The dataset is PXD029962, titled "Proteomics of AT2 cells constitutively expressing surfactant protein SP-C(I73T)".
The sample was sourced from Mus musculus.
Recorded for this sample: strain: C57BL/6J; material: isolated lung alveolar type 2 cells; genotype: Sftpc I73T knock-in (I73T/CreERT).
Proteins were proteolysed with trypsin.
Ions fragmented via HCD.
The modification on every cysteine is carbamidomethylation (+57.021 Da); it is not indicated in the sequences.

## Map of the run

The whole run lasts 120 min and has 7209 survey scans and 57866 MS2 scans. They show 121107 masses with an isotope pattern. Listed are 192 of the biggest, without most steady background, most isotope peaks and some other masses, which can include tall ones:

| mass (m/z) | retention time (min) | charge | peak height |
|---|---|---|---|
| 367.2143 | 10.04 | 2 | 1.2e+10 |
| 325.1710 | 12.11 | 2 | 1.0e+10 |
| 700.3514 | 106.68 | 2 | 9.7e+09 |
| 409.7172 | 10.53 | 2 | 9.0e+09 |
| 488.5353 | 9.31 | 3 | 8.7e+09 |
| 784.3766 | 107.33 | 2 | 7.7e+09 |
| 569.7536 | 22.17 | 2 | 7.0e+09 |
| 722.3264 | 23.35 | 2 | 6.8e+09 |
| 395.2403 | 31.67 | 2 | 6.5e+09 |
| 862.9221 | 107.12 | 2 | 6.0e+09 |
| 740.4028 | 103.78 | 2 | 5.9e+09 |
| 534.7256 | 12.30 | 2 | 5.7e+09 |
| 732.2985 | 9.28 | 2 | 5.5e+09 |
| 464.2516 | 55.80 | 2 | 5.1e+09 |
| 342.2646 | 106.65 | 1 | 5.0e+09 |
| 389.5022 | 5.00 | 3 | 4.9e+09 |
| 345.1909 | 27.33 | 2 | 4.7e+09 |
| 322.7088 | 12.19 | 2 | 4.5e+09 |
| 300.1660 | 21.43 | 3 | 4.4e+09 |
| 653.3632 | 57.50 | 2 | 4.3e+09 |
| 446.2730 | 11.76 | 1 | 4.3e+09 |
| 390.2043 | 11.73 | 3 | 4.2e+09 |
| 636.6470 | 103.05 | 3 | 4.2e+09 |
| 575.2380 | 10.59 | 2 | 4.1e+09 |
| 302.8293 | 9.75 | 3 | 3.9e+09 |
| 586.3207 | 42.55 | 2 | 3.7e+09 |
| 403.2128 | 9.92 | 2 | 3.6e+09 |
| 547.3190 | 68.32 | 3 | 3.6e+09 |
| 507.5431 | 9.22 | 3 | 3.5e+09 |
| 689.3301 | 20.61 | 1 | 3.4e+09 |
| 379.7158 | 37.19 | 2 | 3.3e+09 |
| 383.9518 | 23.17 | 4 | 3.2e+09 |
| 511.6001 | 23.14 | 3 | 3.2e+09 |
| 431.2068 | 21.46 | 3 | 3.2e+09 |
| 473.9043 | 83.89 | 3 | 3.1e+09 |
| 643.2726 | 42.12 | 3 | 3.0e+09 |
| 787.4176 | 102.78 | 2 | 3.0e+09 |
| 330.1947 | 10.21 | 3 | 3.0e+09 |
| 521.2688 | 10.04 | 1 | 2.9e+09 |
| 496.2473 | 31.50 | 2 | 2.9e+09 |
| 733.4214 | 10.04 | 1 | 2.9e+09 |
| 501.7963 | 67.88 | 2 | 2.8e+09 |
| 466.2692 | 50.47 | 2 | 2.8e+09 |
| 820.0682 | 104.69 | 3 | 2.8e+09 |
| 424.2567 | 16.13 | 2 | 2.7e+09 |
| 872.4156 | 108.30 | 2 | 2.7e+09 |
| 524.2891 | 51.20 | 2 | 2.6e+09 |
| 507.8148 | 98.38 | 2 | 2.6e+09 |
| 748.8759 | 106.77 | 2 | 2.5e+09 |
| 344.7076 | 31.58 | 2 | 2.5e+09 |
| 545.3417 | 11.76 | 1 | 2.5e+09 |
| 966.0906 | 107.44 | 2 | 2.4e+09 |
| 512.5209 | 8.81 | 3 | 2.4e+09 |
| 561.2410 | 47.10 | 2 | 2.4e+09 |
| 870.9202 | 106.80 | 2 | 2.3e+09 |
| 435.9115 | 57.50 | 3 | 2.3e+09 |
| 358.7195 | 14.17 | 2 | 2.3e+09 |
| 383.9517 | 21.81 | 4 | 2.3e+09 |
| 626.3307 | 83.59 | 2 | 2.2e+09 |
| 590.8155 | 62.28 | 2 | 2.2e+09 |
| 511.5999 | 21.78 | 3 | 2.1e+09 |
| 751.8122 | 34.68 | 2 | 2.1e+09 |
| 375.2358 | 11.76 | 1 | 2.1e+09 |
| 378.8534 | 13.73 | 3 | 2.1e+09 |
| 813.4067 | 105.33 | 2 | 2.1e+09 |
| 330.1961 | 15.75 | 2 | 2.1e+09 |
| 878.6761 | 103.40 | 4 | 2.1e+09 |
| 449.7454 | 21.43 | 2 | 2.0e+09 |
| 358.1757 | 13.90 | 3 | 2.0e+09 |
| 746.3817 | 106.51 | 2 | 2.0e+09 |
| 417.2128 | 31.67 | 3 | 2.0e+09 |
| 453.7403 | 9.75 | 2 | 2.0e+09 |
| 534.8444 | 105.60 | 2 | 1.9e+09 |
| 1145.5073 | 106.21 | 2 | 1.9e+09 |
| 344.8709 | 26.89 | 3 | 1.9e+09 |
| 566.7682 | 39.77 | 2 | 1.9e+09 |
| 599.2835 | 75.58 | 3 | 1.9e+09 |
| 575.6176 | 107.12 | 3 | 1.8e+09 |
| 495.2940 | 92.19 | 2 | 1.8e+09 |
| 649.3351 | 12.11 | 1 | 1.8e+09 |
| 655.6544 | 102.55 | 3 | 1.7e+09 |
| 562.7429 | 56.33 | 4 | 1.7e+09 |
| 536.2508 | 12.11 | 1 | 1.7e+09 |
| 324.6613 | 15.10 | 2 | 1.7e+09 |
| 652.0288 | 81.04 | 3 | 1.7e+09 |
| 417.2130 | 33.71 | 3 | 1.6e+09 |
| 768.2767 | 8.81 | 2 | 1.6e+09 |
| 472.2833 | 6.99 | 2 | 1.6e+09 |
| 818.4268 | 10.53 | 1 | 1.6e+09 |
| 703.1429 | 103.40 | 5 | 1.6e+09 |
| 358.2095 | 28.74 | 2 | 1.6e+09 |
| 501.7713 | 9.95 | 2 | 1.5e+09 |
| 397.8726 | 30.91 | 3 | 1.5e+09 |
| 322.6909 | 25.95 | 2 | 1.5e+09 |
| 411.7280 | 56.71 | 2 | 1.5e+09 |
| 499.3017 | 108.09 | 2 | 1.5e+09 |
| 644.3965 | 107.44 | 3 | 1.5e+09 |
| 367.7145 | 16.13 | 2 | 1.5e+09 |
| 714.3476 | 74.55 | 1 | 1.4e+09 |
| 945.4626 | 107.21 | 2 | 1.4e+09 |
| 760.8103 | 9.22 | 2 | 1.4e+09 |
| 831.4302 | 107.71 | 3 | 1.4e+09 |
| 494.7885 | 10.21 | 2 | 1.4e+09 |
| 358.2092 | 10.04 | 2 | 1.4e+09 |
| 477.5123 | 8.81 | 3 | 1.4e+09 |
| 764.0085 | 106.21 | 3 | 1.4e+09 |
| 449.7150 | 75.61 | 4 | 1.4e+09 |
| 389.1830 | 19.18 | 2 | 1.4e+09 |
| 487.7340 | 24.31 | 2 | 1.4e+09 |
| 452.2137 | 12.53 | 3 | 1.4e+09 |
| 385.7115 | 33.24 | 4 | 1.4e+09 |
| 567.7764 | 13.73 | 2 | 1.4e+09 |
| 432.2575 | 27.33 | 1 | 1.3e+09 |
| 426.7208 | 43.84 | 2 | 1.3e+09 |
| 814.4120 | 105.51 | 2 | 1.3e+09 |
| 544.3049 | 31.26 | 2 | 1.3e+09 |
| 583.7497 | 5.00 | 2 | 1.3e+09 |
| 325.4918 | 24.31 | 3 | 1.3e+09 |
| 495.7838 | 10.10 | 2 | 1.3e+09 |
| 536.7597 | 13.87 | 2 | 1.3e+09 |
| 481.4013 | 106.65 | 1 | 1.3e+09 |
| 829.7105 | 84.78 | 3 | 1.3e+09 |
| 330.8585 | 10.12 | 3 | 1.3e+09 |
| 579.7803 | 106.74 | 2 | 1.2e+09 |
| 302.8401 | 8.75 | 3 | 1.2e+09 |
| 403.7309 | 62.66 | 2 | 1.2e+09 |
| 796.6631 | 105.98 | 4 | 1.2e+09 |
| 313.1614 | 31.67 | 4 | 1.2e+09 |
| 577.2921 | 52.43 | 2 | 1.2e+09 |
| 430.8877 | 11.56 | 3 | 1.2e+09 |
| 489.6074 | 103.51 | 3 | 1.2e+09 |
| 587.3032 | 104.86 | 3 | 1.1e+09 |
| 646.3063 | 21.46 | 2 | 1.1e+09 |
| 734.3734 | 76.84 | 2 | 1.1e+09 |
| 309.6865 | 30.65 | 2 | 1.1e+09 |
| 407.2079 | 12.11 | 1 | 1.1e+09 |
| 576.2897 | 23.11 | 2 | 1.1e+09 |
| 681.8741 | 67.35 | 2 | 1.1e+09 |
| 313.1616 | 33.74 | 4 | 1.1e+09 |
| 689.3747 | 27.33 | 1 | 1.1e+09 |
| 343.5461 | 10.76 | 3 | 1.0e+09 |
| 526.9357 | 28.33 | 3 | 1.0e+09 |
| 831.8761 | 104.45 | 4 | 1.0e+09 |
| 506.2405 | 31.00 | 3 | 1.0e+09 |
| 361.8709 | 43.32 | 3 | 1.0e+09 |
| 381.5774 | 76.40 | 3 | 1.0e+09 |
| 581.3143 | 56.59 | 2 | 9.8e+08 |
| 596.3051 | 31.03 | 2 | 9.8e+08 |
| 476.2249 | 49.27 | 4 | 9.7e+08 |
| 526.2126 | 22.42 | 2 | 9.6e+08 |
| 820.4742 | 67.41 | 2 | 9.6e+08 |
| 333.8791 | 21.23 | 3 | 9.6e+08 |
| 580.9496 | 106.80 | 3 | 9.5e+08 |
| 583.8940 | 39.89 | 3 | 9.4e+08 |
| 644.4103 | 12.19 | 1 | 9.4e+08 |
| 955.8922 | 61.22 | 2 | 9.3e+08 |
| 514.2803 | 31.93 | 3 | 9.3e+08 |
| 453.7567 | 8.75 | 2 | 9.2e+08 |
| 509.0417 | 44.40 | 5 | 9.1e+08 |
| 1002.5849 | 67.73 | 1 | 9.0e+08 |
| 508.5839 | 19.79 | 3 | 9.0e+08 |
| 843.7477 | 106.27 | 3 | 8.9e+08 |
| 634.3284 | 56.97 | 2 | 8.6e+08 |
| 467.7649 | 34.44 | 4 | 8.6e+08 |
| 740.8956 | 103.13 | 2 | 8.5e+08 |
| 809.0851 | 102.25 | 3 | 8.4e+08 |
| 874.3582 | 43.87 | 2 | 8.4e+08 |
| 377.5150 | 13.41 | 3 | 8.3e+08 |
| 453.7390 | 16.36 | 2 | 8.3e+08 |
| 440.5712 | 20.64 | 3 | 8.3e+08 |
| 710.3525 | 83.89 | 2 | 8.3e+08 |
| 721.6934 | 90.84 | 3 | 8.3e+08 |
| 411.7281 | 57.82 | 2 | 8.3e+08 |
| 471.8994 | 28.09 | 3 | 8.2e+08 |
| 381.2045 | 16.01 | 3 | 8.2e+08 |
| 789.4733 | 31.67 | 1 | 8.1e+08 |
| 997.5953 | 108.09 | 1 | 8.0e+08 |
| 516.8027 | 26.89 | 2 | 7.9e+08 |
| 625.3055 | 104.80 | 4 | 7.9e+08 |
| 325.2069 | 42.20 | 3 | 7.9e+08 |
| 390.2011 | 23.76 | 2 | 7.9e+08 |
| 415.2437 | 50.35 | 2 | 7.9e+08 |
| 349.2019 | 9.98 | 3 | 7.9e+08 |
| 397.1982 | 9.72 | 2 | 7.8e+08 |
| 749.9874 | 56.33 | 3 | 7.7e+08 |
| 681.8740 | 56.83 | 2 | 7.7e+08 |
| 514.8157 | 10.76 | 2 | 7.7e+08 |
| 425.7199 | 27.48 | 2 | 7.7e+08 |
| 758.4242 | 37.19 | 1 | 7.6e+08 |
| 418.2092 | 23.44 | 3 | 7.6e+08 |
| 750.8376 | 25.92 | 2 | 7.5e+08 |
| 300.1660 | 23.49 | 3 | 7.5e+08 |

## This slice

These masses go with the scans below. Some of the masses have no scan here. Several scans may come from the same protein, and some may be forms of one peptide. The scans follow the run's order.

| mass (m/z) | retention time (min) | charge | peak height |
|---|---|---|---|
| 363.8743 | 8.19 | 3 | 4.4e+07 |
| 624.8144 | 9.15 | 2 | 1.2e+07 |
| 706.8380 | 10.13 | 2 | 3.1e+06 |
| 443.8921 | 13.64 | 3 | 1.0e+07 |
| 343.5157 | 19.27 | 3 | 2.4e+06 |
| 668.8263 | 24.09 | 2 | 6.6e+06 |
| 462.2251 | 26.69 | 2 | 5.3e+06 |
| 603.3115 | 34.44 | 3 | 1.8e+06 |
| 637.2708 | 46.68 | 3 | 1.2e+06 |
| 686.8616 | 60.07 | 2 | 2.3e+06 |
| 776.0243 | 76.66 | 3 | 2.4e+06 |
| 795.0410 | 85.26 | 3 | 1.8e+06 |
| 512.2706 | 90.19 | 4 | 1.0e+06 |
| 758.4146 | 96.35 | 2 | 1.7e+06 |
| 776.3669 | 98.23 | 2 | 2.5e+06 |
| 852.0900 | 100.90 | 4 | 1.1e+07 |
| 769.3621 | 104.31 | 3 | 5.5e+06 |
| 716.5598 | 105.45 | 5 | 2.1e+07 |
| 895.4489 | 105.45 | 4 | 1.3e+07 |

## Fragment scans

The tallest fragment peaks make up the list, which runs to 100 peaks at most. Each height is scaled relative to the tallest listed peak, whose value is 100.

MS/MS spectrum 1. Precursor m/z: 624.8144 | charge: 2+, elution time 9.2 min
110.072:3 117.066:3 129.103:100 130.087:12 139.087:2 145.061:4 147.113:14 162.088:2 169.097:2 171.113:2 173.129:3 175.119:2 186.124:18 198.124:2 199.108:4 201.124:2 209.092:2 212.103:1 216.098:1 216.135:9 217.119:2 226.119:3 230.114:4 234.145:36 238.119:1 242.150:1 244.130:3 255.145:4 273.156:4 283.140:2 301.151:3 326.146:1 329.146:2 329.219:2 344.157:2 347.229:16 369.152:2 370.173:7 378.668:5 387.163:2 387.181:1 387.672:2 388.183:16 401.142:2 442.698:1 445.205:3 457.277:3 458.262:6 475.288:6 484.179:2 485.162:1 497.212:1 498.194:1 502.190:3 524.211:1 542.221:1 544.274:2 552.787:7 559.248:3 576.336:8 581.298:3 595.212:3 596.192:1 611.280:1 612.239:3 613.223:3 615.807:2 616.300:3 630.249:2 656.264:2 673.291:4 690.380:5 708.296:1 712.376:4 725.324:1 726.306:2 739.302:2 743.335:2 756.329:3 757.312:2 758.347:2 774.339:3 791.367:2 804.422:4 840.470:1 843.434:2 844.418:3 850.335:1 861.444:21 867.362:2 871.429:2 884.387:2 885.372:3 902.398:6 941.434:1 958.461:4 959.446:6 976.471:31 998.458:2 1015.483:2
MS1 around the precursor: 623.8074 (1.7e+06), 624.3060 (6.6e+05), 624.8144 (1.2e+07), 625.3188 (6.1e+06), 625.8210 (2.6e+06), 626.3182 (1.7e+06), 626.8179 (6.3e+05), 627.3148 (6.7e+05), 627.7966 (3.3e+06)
Top candidate: SGKDGNNTQLSK
Reliability: 99%
Alternatives: -
Source protein: Protein S100-A11 (S100a11, P50543)
Peak assignments: 117.066 = a2, 129.103 = y1-H2O, 130.087 = y1-NH3, 145.061 = b2, 147.113 = y1, 173.129 = LS-CO internal, 186.124 = GK internal, 201.124 = LS internal, 212.103 = TQ-H2O internal, 216.098 = NT internal, 216.135 = y2-H2O, 217.119 = y2-NH3, 230.114 = TQ internal, 234.145 = y2, 242.150 = QL internal, 244.130 = KD internal, 255.145 = b3-H2O, 273.156 = b3, 301.151 = GKD internal, 326.146 = NTQ-H2O internal, 329.219 = y3-H2O, 344.157 = NTQ internal, 347.229 = y3, 370.173 = b4-H2O, 378.668 = b8-H2O++, 387.163 = GNNT internal, 387.672 = b8++, 388.183 = b4, 401.142 = DGNN internal, 442.698 = b9-H2O++, 445.205 = b5, 457.277 = y4-H2O, 458.262 = y4-NH3, 475.288 = y4, 542.221 = b6-NH3, 544.274 = y10-NH3++, 552.787 = y10++, 559.248 = b6, 576.336 = y5, 581.298 = y11++, 615.807 = precursor-H2O++, 616.300 = precursor-NH3++, 656.264 = b7-NH3, 673.291 = b7, 690.380 = y6, 756.329 = b8-H2O, 757.312 = b8-NH3, 774.339 = b8, 804.422 = y7, 843.434 = y8-H2O, 844.418 = y8-NH3, 861.444 = y8, 884.387 = b9-H2O, 885.372 = b9-NH3, 902.398 = b9, 958.461 = y9-H2O, 959.446 = y9-NH3, 976.471 = y9, 998.458 = b10-NH3, 1015.483 = b10

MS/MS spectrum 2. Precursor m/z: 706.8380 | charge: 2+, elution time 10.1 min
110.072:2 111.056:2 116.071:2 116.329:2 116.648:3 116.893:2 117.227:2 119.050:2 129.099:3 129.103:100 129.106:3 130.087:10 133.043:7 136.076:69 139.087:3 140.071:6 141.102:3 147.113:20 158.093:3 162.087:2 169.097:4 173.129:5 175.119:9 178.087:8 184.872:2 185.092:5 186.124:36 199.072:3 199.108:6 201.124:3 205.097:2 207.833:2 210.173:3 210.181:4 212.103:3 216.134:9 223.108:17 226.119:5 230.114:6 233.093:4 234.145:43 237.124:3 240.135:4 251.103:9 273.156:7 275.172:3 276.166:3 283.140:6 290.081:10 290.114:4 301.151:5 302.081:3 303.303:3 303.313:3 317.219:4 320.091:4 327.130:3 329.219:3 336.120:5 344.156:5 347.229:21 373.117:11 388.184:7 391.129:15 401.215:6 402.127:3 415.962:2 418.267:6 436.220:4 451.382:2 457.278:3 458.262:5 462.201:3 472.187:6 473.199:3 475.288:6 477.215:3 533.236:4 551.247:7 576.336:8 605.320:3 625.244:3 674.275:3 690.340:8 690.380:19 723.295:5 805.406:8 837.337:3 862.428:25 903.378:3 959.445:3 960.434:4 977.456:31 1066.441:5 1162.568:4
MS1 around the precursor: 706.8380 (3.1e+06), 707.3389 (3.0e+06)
Against scan 1, this peptide measures about 164.05 Da heavier. Recurring here: that scan's y1, y2, y3, y4, y5 and y6. Shifted by that mass: scan 1's b6 to 723.295 (b7 here), b7 to 837.337 (b8 here), b9 to 1066.441 (b10 here).
Top candidate: YSGKDGN[Deamidated]NTQLSK
Reliability: 99%
Alternatives: -
Source protein: Protein S100-A11 (S100a11, P50543)
Peak assignments: 129.103 = y1-H2O, 130.087 = y1-NH3, 136.076 = imm Y, 147.113 = y1, 173.129 = LS-CO internal, 186.124 = GK internal, 201.124 = LS internal, 212.103 = TQ-H2O internal, 216.134 = y2-H2O, 223.108 = a2, 230.114 = TQ internal, 233.093 = b2-H2O, 234.145 = y2, 251.103 = b2, 273.156 = SGK internal, 290.114 = b3-H2O, 301.151 = GKD internal, 329.219 = y3-H2O, 344.156 = NTQ internal, 347.229 = y3, 388.184 = SGKD internal, 402.127 = DGN[Deamidated]N internal, 436.220 = b4, 457.278 = y4-H2O, 458.262 = y4-NH3, 475.288 = y4, 533.236 = b5-H2O, 551.247 = b5, 576.336 = y5, 690.380 = y6, 723.295 = b7, 805.406 = y7, 837.337 = b8, 862.428 = y8, 959.445 = y9-H2O, 960.434 = y9-NH3, 977.456 = y9, 1066.441 = b10, 1162.568 = y11

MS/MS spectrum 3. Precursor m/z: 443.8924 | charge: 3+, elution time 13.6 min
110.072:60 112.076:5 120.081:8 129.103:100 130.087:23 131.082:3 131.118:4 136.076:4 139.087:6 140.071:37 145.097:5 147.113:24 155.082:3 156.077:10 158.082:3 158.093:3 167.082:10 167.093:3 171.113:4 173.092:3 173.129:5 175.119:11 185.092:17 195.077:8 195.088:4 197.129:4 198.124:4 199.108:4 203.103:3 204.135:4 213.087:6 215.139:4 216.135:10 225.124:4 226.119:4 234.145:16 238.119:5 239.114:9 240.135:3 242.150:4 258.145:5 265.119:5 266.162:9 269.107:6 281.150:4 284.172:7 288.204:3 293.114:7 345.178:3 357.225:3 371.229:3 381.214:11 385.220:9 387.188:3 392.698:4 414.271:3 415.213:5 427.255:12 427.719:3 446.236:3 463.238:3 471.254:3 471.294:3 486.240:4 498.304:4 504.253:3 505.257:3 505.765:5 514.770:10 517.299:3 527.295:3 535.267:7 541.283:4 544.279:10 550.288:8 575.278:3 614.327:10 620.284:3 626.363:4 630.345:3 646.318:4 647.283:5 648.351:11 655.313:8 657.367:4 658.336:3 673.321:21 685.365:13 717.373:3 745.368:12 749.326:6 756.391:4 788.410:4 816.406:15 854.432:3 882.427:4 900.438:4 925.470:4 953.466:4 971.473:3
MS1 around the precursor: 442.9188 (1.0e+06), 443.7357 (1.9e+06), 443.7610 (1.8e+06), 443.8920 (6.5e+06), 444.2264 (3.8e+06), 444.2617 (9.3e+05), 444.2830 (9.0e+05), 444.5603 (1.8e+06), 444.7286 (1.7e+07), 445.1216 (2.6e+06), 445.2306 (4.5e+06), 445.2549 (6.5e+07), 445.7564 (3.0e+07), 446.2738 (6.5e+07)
Top candidate: ETASLRQEMHK
Reliability: 90%
Alternatives: -
Peak assignments: 110.072 = imm H, 129.103 = y1-H2O, 130.087 = y1-NH3, 147.113 = y1, 203.103 = a2, 213.087 = b2-H2O, 266.162 = y2-H2O, 284.172 = y2, 357.225 = SLR internal, 415.213 = y3, 471.254 = y7++, 505.765 = y8-H2O++, 514.770 = y8++, 527.295 = LRQE internal, 541.283 = y9-H2O++, 550.288 = y9++
Further peaks fit a co-eluting peptide: SKEYFSK, 2+, precursor 444.73. Ions: 216.135 = b2, 234.145 = y2, 345.178 = b3, 381.214 = y3, 544.279 = y4, 655.313 = b5, 673.321 = y5

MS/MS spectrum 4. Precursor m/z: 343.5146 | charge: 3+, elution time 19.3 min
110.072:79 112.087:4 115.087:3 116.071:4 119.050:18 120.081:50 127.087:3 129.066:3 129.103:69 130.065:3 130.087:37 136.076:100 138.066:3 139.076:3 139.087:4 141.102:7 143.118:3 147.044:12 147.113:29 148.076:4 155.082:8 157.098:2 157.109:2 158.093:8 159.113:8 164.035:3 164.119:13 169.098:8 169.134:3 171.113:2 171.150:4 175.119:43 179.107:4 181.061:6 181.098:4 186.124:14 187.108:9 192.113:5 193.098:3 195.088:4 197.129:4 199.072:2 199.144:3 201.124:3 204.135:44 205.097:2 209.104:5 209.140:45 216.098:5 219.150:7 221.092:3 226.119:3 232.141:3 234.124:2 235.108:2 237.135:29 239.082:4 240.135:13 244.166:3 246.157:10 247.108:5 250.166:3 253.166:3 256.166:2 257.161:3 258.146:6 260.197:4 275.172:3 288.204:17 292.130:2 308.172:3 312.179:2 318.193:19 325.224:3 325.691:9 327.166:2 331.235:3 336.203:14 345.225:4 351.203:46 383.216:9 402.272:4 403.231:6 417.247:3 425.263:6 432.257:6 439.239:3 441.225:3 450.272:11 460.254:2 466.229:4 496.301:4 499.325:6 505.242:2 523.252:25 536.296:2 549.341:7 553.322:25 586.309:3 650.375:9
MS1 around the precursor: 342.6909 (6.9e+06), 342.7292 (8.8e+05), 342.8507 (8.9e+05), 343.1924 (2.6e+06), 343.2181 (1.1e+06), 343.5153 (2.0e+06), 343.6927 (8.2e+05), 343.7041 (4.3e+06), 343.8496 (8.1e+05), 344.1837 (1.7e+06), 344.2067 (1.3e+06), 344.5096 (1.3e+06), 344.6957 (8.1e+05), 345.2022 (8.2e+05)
Top candidate: SQYPGLHAR
Reliability: 99%
Alternatives: -
Source protein: Alpha-mannosidase 2C1 (Man2c1, Q91W89)
Peak assignments: 110.072 = imm H, 112.087 = imm R-NH3, 136.076 = imm Y, 157.109 = y1-H2O, 158.093 = y1-NH3, 175.119 = y1, 192.113 = y3++, 199.072 = b2-NH3, 216.098 = b2, 246.157 = y2, 308.172 = GLH internal, 325.691 = y6++, 383.216 = y3, 496.301 = y4, 536.296 = y5-NH3, 553.322 = y5, 650.375 = y6

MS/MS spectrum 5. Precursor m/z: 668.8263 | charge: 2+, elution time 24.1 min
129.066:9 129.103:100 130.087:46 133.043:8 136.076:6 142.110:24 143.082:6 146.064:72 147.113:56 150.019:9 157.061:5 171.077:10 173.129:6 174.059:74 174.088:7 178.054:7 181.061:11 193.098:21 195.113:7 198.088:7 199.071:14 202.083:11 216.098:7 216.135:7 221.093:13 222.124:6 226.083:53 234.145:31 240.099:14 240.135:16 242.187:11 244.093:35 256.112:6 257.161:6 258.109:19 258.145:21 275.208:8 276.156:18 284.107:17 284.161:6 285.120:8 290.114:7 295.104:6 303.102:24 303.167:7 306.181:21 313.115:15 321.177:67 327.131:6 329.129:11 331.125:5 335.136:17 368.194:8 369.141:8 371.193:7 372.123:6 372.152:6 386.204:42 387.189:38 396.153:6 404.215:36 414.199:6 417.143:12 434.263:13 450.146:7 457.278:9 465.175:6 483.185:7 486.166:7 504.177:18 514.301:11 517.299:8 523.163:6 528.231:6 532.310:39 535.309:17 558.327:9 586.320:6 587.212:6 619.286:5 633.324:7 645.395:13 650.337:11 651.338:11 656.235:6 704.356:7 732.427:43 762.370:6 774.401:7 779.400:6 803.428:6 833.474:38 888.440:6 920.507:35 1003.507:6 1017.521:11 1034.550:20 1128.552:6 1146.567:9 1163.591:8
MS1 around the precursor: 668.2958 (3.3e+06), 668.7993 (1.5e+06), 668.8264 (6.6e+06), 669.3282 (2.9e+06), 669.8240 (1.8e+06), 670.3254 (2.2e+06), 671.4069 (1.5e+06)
Top candidate: [Acetyl]-MENSTSLKQEK
Reliability: 99%
Alternatives: -
Source protein: Radial spoke head protein 4 homolog A (Rsph4a, Q8BYM7)
Peak assignments: 129.103 = y1-H2O, 130.087 = y1-NH3, 146.064 = a1, 147.113 = y1, 174.059 = b1, 174.088 = NS-CO internal, 202.083 = NS internal, 216.098 = EN-CO internal, 226.083 = EN-H2O internal, 240.099 = QE-H2O internal, 242.187 = LK internal, 244.093 = EN internal, 257.161 = KQ internal, 258.109 = QE internal, 258.145 = y2-H2O, 276.156 = y2, 303.102 = b2, 313.115 = ENS-H2O internal, 331.125 = ENS internal, 386.204 = y3-H2O, 387.189 = y3-NH3, 404.215 = y3, 417.143 = b3, 457.278 = SLKQ internal, 486.166 = b4-H2O, 504.177 = b4, 514.301 = y4-H2O, 532.310 = y4, 587.212 = b5-H2O, 645.395 = y5, 732.427 = y6, 833.474 = y7, 920.507 = y8, 1017.521 = y9-NH3, 1034.550 = y9, 1146.567 = y10-NH3, 1163.591 = y10

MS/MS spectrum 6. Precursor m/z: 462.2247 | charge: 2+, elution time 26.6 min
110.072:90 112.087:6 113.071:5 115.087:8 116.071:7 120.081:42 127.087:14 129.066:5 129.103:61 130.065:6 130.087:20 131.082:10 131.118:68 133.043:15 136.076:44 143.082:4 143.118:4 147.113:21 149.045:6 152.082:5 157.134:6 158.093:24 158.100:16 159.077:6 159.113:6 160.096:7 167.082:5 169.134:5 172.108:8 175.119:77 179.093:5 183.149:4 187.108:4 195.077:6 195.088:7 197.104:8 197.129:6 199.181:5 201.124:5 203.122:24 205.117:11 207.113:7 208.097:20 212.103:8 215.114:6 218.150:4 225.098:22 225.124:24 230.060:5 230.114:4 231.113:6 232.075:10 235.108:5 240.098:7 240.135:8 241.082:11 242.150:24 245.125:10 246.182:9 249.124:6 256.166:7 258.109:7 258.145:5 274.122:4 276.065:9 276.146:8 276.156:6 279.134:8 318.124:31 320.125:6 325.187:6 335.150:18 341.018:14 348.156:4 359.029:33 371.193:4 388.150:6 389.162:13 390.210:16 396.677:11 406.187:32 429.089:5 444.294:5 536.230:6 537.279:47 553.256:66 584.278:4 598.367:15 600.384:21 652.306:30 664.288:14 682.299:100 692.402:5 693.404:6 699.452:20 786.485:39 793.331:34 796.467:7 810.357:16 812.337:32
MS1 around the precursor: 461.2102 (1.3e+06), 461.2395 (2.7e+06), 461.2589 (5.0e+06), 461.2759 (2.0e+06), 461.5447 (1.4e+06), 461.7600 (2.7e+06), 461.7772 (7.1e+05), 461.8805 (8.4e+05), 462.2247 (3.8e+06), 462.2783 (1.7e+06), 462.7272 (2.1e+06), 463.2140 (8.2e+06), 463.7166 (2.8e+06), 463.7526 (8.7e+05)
Top candidate: LQEFACR
Reliability: 99%
Alternatives: -
Source protein: Alpha-mannosidase 2C1 (Man2c1, Q91W89)
Peak assignments: 112.087 = imm R-NH3, 120.081 = imm F, 133.043 = imm C(cam), 158.093 = y1-NH3, 175.119 = y1, 225.124 = b2-NH3, 242.150 = b2, 318.124 = y2-NH3, 335.150 = y2, 348.156 = EFA internal, 371.193 = b3, 389.162 = y3-NH3, 396.677 = y6-H2O++, 406.187 = y3, 536.230 = y4-NH3, 553.256 = y4, 664.288 = y5-H2O, 682.299 = y5, 793.331 = y6-NH3, 810.357 = y6
Further peaks fit a co-eluting peptide: HSVGVVIGR, 2+, precursor 462.28. Ions: 225.098 = b2, 444.294 = y4, 600.384 = y6, 699.452 = y7, 786.485 = y8

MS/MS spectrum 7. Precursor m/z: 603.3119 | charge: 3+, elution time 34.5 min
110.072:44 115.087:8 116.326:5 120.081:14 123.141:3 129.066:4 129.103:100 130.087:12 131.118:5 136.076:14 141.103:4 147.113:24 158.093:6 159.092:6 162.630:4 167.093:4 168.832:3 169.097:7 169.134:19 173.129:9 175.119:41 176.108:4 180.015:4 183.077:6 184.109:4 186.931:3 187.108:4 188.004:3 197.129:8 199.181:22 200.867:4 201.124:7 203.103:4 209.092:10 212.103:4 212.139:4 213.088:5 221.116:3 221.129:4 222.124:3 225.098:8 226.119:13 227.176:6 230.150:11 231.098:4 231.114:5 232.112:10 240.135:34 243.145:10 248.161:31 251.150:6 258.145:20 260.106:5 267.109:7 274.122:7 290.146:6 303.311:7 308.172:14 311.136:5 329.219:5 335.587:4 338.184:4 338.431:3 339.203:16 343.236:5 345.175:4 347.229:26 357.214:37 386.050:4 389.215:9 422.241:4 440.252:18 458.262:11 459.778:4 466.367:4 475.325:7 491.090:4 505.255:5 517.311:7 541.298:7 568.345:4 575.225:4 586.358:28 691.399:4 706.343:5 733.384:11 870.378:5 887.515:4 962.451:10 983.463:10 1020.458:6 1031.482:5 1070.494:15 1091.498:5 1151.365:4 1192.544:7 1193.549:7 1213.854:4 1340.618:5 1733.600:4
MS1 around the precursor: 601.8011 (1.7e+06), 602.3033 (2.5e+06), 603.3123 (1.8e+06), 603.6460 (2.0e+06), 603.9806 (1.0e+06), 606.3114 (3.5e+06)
Top candidate: LLNKFTENDSEKVDR
Reliability: 90%
Alternatives: -
Source protein: Beta-catenin-like protein 1 (Ctnnbl1, Q9CWL8)
Peak assignments: 120.081 = imm F, 158.093 = y1-NH3, 175.119 = y1, 199.181 = a2, 227.176 = b2, 290.146 = y2, 389.215 = y3, 517.311 = y4, 733.384 = y6, 962.451 = y8, 1091.498 = y9, 1192.544 = y10, 1193.549 = y10 isotope

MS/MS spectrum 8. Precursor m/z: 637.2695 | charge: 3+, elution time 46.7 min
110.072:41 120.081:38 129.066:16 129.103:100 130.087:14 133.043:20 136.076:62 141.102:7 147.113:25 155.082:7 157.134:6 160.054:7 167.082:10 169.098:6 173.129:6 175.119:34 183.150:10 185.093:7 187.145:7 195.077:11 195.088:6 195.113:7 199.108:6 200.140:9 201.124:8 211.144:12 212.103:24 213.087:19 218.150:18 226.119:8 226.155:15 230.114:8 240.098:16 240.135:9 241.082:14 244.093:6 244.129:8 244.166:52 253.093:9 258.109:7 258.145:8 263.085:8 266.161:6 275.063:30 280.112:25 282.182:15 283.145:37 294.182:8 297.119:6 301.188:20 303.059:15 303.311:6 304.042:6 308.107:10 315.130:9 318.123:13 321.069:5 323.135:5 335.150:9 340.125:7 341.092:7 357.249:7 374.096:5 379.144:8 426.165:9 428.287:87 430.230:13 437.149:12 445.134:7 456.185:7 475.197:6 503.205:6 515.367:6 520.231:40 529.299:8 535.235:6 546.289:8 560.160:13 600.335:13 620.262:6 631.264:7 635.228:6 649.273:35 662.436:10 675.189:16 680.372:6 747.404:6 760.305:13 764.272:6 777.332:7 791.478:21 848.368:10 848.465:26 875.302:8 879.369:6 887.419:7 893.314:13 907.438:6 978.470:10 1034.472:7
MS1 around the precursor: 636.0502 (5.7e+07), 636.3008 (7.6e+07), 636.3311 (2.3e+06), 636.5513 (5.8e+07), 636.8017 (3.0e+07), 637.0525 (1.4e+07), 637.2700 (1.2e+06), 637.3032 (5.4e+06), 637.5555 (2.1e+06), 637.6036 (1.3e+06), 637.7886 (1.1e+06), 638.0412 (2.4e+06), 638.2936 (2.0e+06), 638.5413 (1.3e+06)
Top candidate: unidentified
Some peaks fit a peptide that may have been co-isolated: CFEKNEAIQAAHDSVAQEGQCR, 4+, precursor 637.79. Ions: 175.119 = y1, 308.107 = b2, 335.150 = y2, 437.149 = b3, 520.231 = y4, 649.273 = y5, 777.332 = y6, 848.368 = y7, 879.369 = b7, 1034.472 = y9

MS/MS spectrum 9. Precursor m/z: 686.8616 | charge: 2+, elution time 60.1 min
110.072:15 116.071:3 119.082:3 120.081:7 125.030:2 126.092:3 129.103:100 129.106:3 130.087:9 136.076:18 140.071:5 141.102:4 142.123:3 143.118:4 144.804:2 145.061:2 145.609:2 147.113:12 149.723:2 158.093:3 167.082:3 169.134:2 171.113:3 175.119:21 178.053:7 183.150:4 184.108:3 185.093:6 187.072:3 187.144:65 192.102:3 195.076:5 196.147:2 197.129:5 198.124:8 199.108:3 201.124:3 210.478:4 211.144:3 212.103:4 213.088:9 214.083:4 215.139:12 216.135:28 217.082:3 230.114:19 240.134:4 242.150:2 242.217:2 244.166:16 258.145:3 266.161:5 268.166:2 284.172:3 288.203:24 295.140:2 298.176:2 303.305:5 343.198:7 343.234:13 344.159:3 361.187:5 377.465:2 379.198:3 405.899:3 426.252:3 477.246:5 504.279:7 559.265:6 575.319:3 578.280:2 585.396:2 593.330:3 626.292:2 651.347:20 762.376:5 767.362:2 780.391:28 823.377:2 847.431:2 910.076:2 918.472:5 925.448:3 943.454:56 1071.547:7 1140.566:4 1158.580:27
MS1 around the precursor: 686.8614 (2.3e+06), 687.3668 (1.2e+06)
Top candidate: TLSKYEFSEIR
Reliability: 99%
Alternatives: -
Source protein: Protein disulfide isomerase Creld2 (Creld2, Q9CYA0)
Peak assignments: 120.081 = imm F, 136.076 = imm Y, 158.093 = y1-NH3, 175.119 = y1, 187.144 = a2, 197.129 = b2-H2O, 198.124 = SK-H2O internal, 201.124 = LS internal, 215.139 = b2, 216.135 = SK internal, 217.082 = SE internal, 288.203 = y2, 361.187 = SKY-H2O internal, 379.198 = SKY internal, 504.279 = y4, 575.319 = b5-H2O, 593.330 = b5, 651.347 = y5, 762.376 = y6-H2O, 780.391 = y6, 925.448 = y7-H2O, 943.454 = y7, 1071.547 = y8, 1140.566 = y9-H2O, 1158.580 = y9

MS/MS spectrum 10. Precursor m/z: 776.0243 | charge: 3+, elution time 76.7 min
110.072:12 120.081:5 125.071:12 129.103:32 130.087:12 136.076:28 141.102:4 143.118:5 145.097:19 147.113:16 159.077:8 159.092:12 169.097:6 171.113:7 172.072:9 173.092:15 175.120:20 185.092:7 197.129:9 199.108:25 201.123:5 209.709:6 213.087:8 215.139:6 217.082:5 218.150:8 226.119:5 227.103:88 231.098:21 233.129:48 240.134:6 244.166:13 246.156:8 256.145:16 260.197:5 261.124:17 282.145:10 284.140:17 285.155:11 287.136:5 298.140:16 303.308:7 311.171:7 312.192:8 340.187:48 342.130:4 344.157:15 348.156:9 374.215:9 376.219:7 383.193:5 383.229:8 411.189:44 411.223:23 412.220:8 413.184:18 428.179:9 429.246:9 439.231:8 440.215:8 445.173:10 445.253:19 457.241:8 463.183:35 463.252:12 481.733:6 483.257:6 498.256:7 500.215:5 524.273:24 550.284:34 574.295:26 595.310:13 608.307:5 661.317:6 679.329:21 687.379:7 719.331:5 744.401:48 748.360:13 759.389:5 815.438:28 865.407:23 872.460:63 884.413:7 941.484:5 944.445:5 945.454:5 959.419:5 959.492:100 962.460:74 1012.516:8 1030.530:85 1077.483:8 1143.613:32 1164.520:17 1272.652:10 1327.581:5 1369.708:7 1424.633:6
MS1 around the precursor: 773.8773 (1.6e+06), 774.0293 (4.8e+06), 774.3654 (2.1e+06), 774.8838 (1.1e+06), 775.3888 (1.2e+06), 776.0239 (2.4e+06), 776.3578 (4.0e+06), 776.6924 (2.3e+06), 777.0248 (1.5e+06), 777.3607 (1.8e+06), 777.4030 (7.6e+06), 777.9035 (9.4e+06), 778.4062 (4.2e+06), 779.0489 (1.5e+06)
Top candidate: TANGIADTGTPYSDPWESSSAAK
Reliability: 99%
Alternatives: -
Source protein: Radial spoke head protein 4 homolog A (Rsph4a, Q8BYM7)
Peak assignments: 129.103 = y1-H2O, 130.087 = y1-NH3, 136.076 = imm Y, 145.097 = y3++, 147.113 = y1, 159.092 = imm W, 173.092 = b2, 201.123 = y2-NH3, 218.150 = y2, 285.155 = NGI internal, 287.136 = b3, 344.157 = b4, 348.156 = PYS internal, 376.219 = y4, 413.184 = PWE internal, 429.246 = a5, 439.231 = b5-H2O, 440.215 = b5-NH3, 457.241 = b5, 463.183 = PYSD internal, 463.252 = y5, 481.733 = y9++, 500.215 = PWES internal, 550.284 = y6, 661.317 = y7-H2O, 679.329 = y7, 865.407 = y8, 884.413 = b10-H2O, 944.445 = y9-H2O, 945.454 = y9-H2O isotope, 962.460 = y9, 1077.483 = y10, 1164.520 = y11, 1327.581 = y12, 1424.633 = y13

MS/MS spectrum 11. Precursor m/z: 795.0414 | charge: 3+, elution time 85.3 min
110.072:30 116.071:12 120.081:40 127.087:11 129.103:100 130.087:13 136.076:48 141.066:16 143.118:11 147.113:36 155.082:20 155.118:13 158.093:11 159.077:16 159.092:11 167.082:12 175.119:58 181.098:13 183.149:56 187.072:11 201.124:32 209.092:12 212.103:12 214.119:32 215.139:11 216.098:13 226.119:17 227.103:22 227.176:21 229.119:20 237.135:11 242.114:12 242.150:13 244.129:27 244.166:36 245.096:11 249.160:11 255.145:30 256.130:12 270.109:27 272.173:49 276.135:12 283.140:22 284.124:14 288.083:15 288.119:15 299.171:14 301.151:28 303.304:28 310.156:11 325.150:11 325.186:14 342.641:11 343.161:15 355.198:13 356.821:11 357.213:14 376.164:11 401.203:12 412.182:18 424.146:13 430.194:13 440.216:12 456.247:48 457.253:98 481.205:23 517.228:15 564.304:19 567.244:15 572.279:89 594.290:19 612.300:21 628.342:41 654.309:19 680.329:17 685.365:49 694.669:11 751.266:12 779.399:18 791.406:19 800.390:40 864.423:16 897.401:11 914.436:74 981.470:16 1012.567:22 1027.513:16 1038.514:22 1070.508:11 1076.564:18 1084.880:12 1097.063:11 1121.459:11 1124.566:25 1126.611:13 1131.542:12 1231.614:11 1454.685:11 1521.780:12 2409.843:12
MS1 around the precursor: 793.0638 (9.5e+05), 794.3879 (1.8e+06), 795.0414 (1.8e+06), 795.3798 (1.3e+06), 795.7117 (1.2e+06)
Top candidate: GTELDDGIQADSGPINDIDANPR
Reliability: 99%
Alternatives: -
Source protein: Caspase-7 (Casp7, P97864)
Peak assignments: 141.066 = b2-H2O, 158.093 = y1-NH3, 159.077 = b2, 175.119 = y1, 242.114 = SGP internal, 255.145 = y2-NH3, 270.109 = b3-H2O, 272.173 = y2, 283.140 = ANP internal, 288.083 = DDG internal, 288.119 = b3, 299.171 = GIQ internal, 325.186 = PIN internal, 343.161 = IND internal, 355.198 = SGPI internal, 401.203 = b4, 440.216 = PIND internal, 456.247 = INDI internal, 457.253 = y4, 572.279 = y5, 685.365 = y6, 800.390 = y7, 897.401 = y8-NH3, 914.436 = y8, 1027.513 = y9, 1124.566 = y10, 1454.685 = y14

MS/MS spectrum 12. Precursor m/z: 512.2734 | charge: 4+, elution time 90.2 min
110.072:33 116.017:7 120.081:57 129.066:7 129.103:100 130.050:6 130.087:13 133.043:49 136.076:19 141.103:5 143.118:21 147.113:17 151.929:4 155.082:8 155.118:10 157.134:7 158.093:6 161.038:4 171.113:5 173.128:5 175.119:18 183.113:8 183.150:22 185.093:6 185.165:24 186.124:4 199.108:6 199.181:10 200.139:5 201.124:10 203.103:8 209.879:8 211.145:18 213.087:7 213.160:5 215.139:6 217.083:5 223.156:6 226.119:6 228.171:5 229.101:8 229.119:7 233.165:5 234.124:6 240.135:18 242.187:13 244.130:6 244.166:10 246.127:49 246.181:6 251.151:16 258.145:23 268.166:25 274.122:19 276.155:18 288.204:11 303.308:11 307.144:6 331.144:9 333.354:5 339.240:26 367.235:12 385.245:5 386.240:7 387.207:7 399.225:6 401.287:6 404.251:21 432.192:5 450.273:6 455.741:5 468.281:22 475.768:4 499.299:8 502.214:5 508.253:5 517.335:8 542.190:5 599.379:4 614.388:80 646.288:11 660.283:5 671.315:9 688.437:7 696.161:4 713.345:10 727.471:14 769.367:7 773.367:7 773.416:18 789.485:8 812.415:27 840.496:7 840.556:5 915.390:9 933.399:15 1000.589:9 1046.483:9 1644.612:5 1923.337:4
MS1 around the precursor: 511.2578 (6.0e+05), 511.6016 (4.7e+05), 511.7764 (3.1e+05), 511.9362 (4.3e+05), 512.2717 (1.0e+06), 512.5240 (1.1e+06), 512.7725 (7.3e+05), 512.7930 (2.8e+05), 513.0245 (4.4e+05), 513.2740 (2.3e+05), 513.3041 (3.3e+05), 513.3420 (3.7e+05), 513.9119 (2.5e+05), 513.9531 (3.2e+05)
Top candidate: CIKDEETGLCLLPLKEK
Reliability: 99%
Alternatives: -
Source protein: Desmoplakin (Dsp, E9Q557)
Peak assignments: 129.103 = y1-H2O, 130.087 = y1-NH3, 133.043 = a1, 147.113 = y1, 246.127 = a2, 258.145 = y2-H2O, 274.122 = b2, 276.155 = y2, 331.144 = GLC internal, 339.240 = PLK internal, 386.240 = y3-H2O, 387.207 = LCL internal, 404.251 = y3, 432.192 = TGLC internal, 468.281 = PLKE internal, 502.214 = KDEE internal, 517.335 = y4, 614.388 = y5, 646.288 = b5, 727.471 = y6, 840.556 = y7, 915.390 = b8-H2O, 933.399 = b8, 1000.589 = y8, 1046.483 = b9

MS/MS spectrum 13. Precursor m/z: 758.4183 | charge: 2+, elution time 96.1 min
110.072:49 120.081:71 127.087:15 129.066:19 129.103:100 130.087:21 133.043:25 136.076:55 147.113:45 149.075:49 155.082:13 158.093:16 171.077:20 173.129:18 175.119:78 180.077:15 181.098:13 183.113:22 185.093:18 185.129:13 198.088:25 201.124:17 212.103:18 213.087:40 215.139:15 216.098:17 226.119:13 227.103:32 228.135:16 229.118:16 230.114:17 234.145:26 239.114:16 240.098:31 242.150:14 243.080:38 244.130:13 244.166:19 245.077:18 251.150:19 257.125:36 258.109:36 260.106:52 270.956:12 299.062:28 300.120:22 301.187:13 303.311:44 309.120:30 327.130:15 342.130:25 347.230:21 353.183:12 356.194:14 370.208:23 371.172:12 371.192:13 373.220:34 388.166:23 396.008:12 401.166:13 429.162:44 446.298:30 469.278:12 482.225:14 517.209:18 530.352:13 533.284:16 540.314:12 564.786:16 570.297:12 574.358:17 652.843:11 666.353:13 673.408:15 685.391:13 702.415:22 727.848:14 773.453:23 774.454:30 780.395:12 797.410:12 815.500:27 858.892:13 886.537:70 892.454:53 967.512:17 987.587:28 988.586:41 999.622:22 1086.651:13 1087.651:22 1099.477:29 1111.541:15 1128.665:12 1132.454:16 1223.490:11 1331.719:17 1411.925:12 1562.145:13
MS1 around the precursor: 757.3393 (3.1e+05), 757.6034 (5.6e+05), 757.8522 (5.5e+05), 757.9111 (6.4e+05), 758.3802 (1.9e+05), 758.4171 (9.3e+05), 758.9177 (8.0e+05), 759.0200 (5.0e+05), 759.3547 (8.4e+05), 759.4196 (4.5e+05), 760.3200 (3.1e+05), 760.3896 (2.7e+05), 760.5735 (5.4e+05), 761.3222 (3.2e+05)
Top candidate: MQQEIALQQVLSK
Reliability: 99%
Alternatives: -
Source protein: Mitochondrial calcium uniporter regulator 1 (Mcur1, Q9CXD6)
Peak assignments: 129.103 = y1-H2O, 130.087 = y1-NH3, 147.113 = y1, 234.145 = y2, 243.080 = b2-NH3, 260.106 = b2, 347.230 = y3, 388.166 = b3, 446.298 = y4, 517.209 = b4, 574.358 = y5, 685.391 = y6-NH3, 702.415 = y6, 815.500 = y7, 886.537 = y8, 999.622 = y9, 1128.665 = y10

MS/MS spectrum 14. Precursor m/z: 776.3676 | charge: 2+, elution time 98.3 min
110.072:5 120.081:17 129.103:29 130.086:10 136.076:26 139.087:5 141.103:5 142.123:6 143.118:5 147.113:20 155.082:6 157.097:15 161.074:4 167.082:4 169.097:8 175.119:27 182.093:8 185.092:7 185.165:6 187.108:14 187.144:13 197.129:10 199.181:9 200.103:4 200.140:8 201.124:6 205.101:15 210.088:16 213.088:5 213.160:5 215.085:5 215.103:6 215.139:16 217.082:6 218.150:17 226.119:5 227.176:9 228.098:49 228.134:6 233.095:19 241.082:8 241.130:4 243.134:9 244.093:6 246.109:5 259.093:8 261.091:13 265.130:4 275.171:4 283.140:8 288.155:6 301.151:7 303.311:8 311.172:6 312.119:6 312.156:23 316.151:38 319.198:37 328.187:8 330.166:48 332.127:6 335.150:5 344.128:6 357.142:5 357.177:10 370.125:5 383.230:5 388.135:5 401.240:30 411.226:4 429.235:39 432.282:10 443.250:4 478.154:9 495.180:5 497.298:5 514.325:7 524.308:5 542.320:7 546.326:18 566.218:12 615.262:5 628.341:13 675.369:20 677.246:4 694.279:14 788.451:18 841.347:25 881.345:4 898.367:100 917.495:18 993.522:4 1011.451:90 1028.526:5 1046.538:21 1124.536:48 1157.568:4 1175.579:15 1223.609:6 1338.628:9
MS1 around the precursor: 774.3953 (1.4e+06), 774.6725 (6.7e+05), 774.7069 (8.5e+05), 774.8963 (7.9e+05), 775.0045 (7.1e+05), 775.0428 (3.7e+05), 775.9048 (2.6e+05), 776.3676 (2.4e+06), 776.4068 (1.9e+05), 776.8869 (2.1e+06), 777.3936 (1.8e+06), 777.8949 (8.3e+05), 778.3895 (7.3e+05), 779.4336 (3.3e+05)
Top candidate: GSTMEEELENITAK
Reliability: 99%
Alternatives: -
Source protein: Cytosolic phospholipase A2 (Pla2g4a, P47713)
Peak assignments: 129.103 = y1-H2O, 130.086 = y1-NH3, 147.113 = y1, 200.140 = y2-H2O, 201.124 = y2-NH3, 218.150 = y2, 228.098 = b3-H2O, 246.109 = b3, 319.198 = y3, 357.177 = LEN internal, 370.125 = EEE-H2O internal, 388.135 = EEE internal, 432.282 = y4, 546.326 = y5, 675.369 = y6, 788.451 = y7, 917.495 = y8, 1028.526 = y9-H2O, 1046.538 = y9, 1157.568 = y10-H2O, 1175.579 = y10
Further peaks fit a co-eluting peptide: ITDVIIGFQACCR, 2+, precursor 776.89. Ions: 175.119 = y1, 215.139 = b2, 330.166 = b3, 335.150 = y2, 429.235 = b4, 495.180 = y3, 542.320 = b5, 566.218 = y4, 694.279 = y5, 841.347 = y6, 898.367 = y7, 1011.451 = y8, 1124.536 = y9, 1223.609 = y10, 1338.628 = y11

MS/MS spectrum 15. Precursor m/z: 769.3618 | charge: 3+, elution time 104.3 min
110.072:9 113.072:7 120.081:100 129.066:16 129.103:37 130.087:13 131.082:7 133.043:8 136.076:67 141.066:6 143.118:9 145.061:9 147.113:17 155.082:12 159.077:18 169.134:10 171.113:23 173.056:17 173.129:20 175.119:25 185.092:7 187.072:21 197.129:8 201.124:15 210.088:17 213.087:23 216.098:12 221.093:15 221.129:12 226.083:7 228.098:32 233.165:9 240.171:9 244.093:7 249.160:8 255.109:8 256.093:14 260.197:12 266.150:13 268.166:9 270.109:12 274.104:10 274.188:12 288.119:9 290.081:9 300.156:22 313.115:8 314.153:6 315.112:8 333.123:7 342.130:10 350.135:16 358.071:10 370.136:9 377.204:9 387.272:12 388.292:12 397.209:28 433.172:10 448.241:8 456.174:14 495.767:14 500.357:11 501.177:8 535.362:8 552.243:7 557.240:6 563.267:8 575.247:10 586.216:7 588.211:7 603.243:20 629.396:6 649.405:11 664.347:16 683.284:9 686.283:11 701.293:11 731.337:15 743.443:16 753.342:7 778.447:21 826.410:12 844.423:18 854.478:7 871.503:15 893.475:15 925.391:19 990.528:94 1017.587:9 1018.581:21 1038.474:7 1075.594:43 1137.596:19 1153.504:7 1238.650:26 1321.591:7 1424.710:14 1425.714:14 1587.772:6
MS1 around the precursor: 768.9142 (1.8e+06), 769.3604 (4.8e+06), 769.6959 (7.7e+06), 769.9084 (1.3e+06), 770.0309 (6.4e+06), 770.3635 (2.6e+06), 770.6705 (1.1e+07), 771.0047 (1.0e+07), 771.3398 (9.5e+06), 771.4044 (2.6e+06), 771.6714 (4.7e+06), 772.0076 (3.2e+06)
Top candidate: DGTGGMSIYGETFPDENFKLK
Reliability: 99%
Alternatives: -
Source protein: Peptidyl-prolyl cis-trans isomerase C (Ppic, P30412)
Peak assignments: 120.081 = imm F, 129.103 = y1-H2O, 130.087 = y1-NH3, 136.076 = imm Y, 145.061 = a2, 147.113 = y1, 173.056 = b2, 216.098 = GTG internal, 256.093 = b3-H2O, 260.197 = y2, 270.109 = GET-H2O internal, 274.104 = b3, 288.119 = GET internal, 313.115 = b4-H2O, 333.123 = GGMS internal, 342.130 = PDE internal, 350.135 = YGE internal, 370.136 = b5-H2O, 388.292 = y3, 456.174 = PDEN internal, 495.767 = y8++, 501.177 = b6-H2O, 535.362 = y4, 588.211 = b7-H2O, 603.243 = PDENF internal, 649.405 = y5, 701.293 = b8-H2O, 731.337 = PDENFK internal, 778.447 = y6, 893.475 = y7, 990.528 = y8, 1137.596 = y9, 1238.650 = y10, 1424.710 = y12, 1425.714 = y12 isotope, 1587.772 = y13

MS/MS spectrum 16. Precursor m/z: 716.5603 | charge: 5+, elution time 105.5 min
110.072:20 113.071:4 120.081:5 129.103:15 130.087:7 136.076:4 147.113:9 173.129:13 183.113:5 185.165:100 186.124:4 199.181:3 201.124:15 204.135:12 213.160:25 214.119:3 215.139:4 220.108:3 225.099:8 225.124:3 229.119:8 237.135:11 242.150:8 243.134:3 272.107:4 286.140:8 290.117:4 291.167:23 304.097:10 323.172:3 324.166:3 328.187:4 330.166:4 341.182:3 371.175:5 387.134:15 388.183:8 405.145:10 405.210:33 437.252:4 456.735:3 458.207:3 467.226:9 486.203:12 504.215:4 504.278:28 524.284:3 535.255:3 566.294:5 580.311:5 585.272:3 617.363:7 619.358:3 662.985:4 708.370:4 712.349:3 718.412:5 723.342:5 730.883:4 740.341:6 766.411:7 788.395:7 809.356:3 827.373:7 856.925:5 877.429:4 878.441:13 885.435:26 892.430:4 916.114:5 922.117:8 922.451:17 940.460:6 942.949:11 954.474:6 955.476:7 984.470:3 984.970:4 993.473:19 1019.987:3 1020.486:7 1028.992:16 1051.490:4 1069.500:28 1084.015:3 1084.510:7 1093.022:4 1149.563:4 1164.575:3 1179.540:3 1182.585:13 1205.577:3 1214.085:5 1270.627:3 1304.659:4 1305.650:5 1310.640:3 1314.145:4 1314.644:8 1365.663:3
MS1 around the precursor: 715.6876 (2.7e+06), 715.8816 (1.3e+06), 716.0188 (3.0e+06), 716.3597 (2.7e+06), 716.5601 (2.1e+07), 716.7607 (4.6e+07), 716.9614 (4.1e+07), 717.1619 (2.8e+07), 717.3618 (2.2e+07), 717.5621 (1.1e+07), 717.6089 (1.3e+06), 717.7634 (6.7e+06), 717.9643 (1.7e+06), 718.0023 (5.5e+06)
Top candidate: VLDGMTVVHSIELQATDGHDRPLTDCTIVNSGK
Reliability: 99%
Alternatives: -
Source protein: Peptidyl-prolyl cis-trans isomerase C (Ppic, P30412)
Peak assignments: 110.072 = imm H, 129.103 = y1-H2O, 130.087 = y1-NH3, 147.113 = y1, 173.129 = TV-CO internal, 183.113 = TV-H2O internal, 185.165 = a2, 186.124 = y2-H2O, 201.124 = TV internal, 204.135 = y2, 213.160 = b2, 214.119 = VN internal, 215.139 = LT internal, 225.099 = HS internal, 225.124 = IE-H2O internal, 229.119 = LD internal, 237.135 = VH internal, 242.150 = LQ internal, 243.134 = IE internal, 272.107 = GMT-H2O internal, 286.140 = LDG internal, 290.117 = GMT internal, 291.167 = y3, 304.097 = DGM internal, 324.166 = VHS internal, 328.187 = b3, 330.166 = SIE internal, 388.183 = y4-NH3, 405.145 = DGMT internal, 405.210 = y4, 437.252 = TVVH internal, 467.226 = HSIE internal, 504.278 = y5, 617.363 = y6, 718.412 = y7, 730.883 = y13++, 788.395 = y14++, 856.925 = y15++, 878.441 = y8, 885.435 = y16++, 922.117 = y25+++, 922.451 = y25+++ isotope, 942.949 = y17++, 984.470 = y18-H2O++, 984.970 = y18-H2O++ isotope, 993.473 = y9, 1019.987 = y19-H2O++, 1020.486 = y19-NH3++, 1028.992 = y19++, 1051.490 = b20-NH3++, 1084.015 = y20-H2O++, 1084.510 = y20-H2O++ isotope, 1093.022 = y20++, 1149.563 = y21++, 1205.577 = y22-NH3++, 1214.085 = y22++, 1270.627 = y23++, 1304.659 = y12, 1314.145 = y24++, 1314.644 = y24++ isotope

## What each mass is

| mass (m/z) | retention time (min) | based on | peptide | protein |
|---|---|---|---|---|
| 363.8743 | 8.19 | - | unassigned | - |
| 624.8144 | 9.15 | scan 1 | SGKDGNNTQLSK | S100a11 |
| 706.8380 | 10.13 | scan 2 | YSGKDGN[Deamidated]NTQLSK | S100a11 |
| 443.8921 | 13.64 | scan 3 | ETASLRQEMHK | - |
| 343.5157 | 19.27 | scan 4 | SQYPGLHAR | Man2c1 |
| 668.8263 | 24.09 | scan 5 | [Acetyl]-MENSTSLKQEK | Rsph4a |
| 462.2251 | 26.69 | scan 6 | LQEFACR | Man2c1 |
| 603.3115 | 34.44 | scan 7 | LLNKFTENDSEKVDR | Ctnnbl1 |
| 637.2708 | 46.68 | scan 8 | unassigned | - |
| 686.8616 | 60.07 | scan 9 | TLSKYEFSEIR | Creld2 |
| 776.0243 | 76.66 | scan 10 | TANGIADTGTPYSDPWESSSAAK | Rsph4a |
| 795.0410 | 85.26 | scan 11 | GTELDDGIQADSGPINDIDANPR | Casp7 |
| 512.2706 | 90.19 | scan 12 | CIKDEETGLCLLPLKEK | Dsp |
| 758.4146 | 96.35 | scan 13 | MQQEIALQQVLSK | Mcur1 |
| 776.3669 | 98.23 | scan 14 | GSTMEEELENITAK | Pla2g4a |
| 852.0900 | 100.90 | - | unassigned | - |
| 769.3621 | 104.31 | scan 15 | DGTGGMSIYGETFPDENFKLK | Ppic |
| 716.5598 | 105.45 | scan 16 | VLDGMTVVHSIELQATDGHDRPLTDCTIVNSGK | Ppic |
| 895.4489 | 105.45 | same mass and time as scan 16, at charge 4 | VLDGMTVVHSIELQATDGHDRPLTDCTIVNSGK | Ppic |

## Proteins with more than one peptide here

- Scans 1 and 2: 2 peptides of Protein S100-A11 (S100a11, P50543). These scans cover residues 19-31 of its 98 residues.
- Scans 4 and 6: 2 peptides of Alpha-mannosidase 2C1 (Man2c1, Q91W89). These scans cover residues 307-322 of its 1039 residues.
- Scans 5 and 10: 2 peptides of Radial spoke head protein 4 homolog A (Rsph4a, Q8BYM7). These scans cover residues 1-11 and 112-134 of its 716 residues.
- Scans 15 and 16: 2 peptides of Peptidyl-prolyl cis-trans isomerase C (Ppic, P30412). These scans cover residues 105-125 and 166-198 of its 212 residues.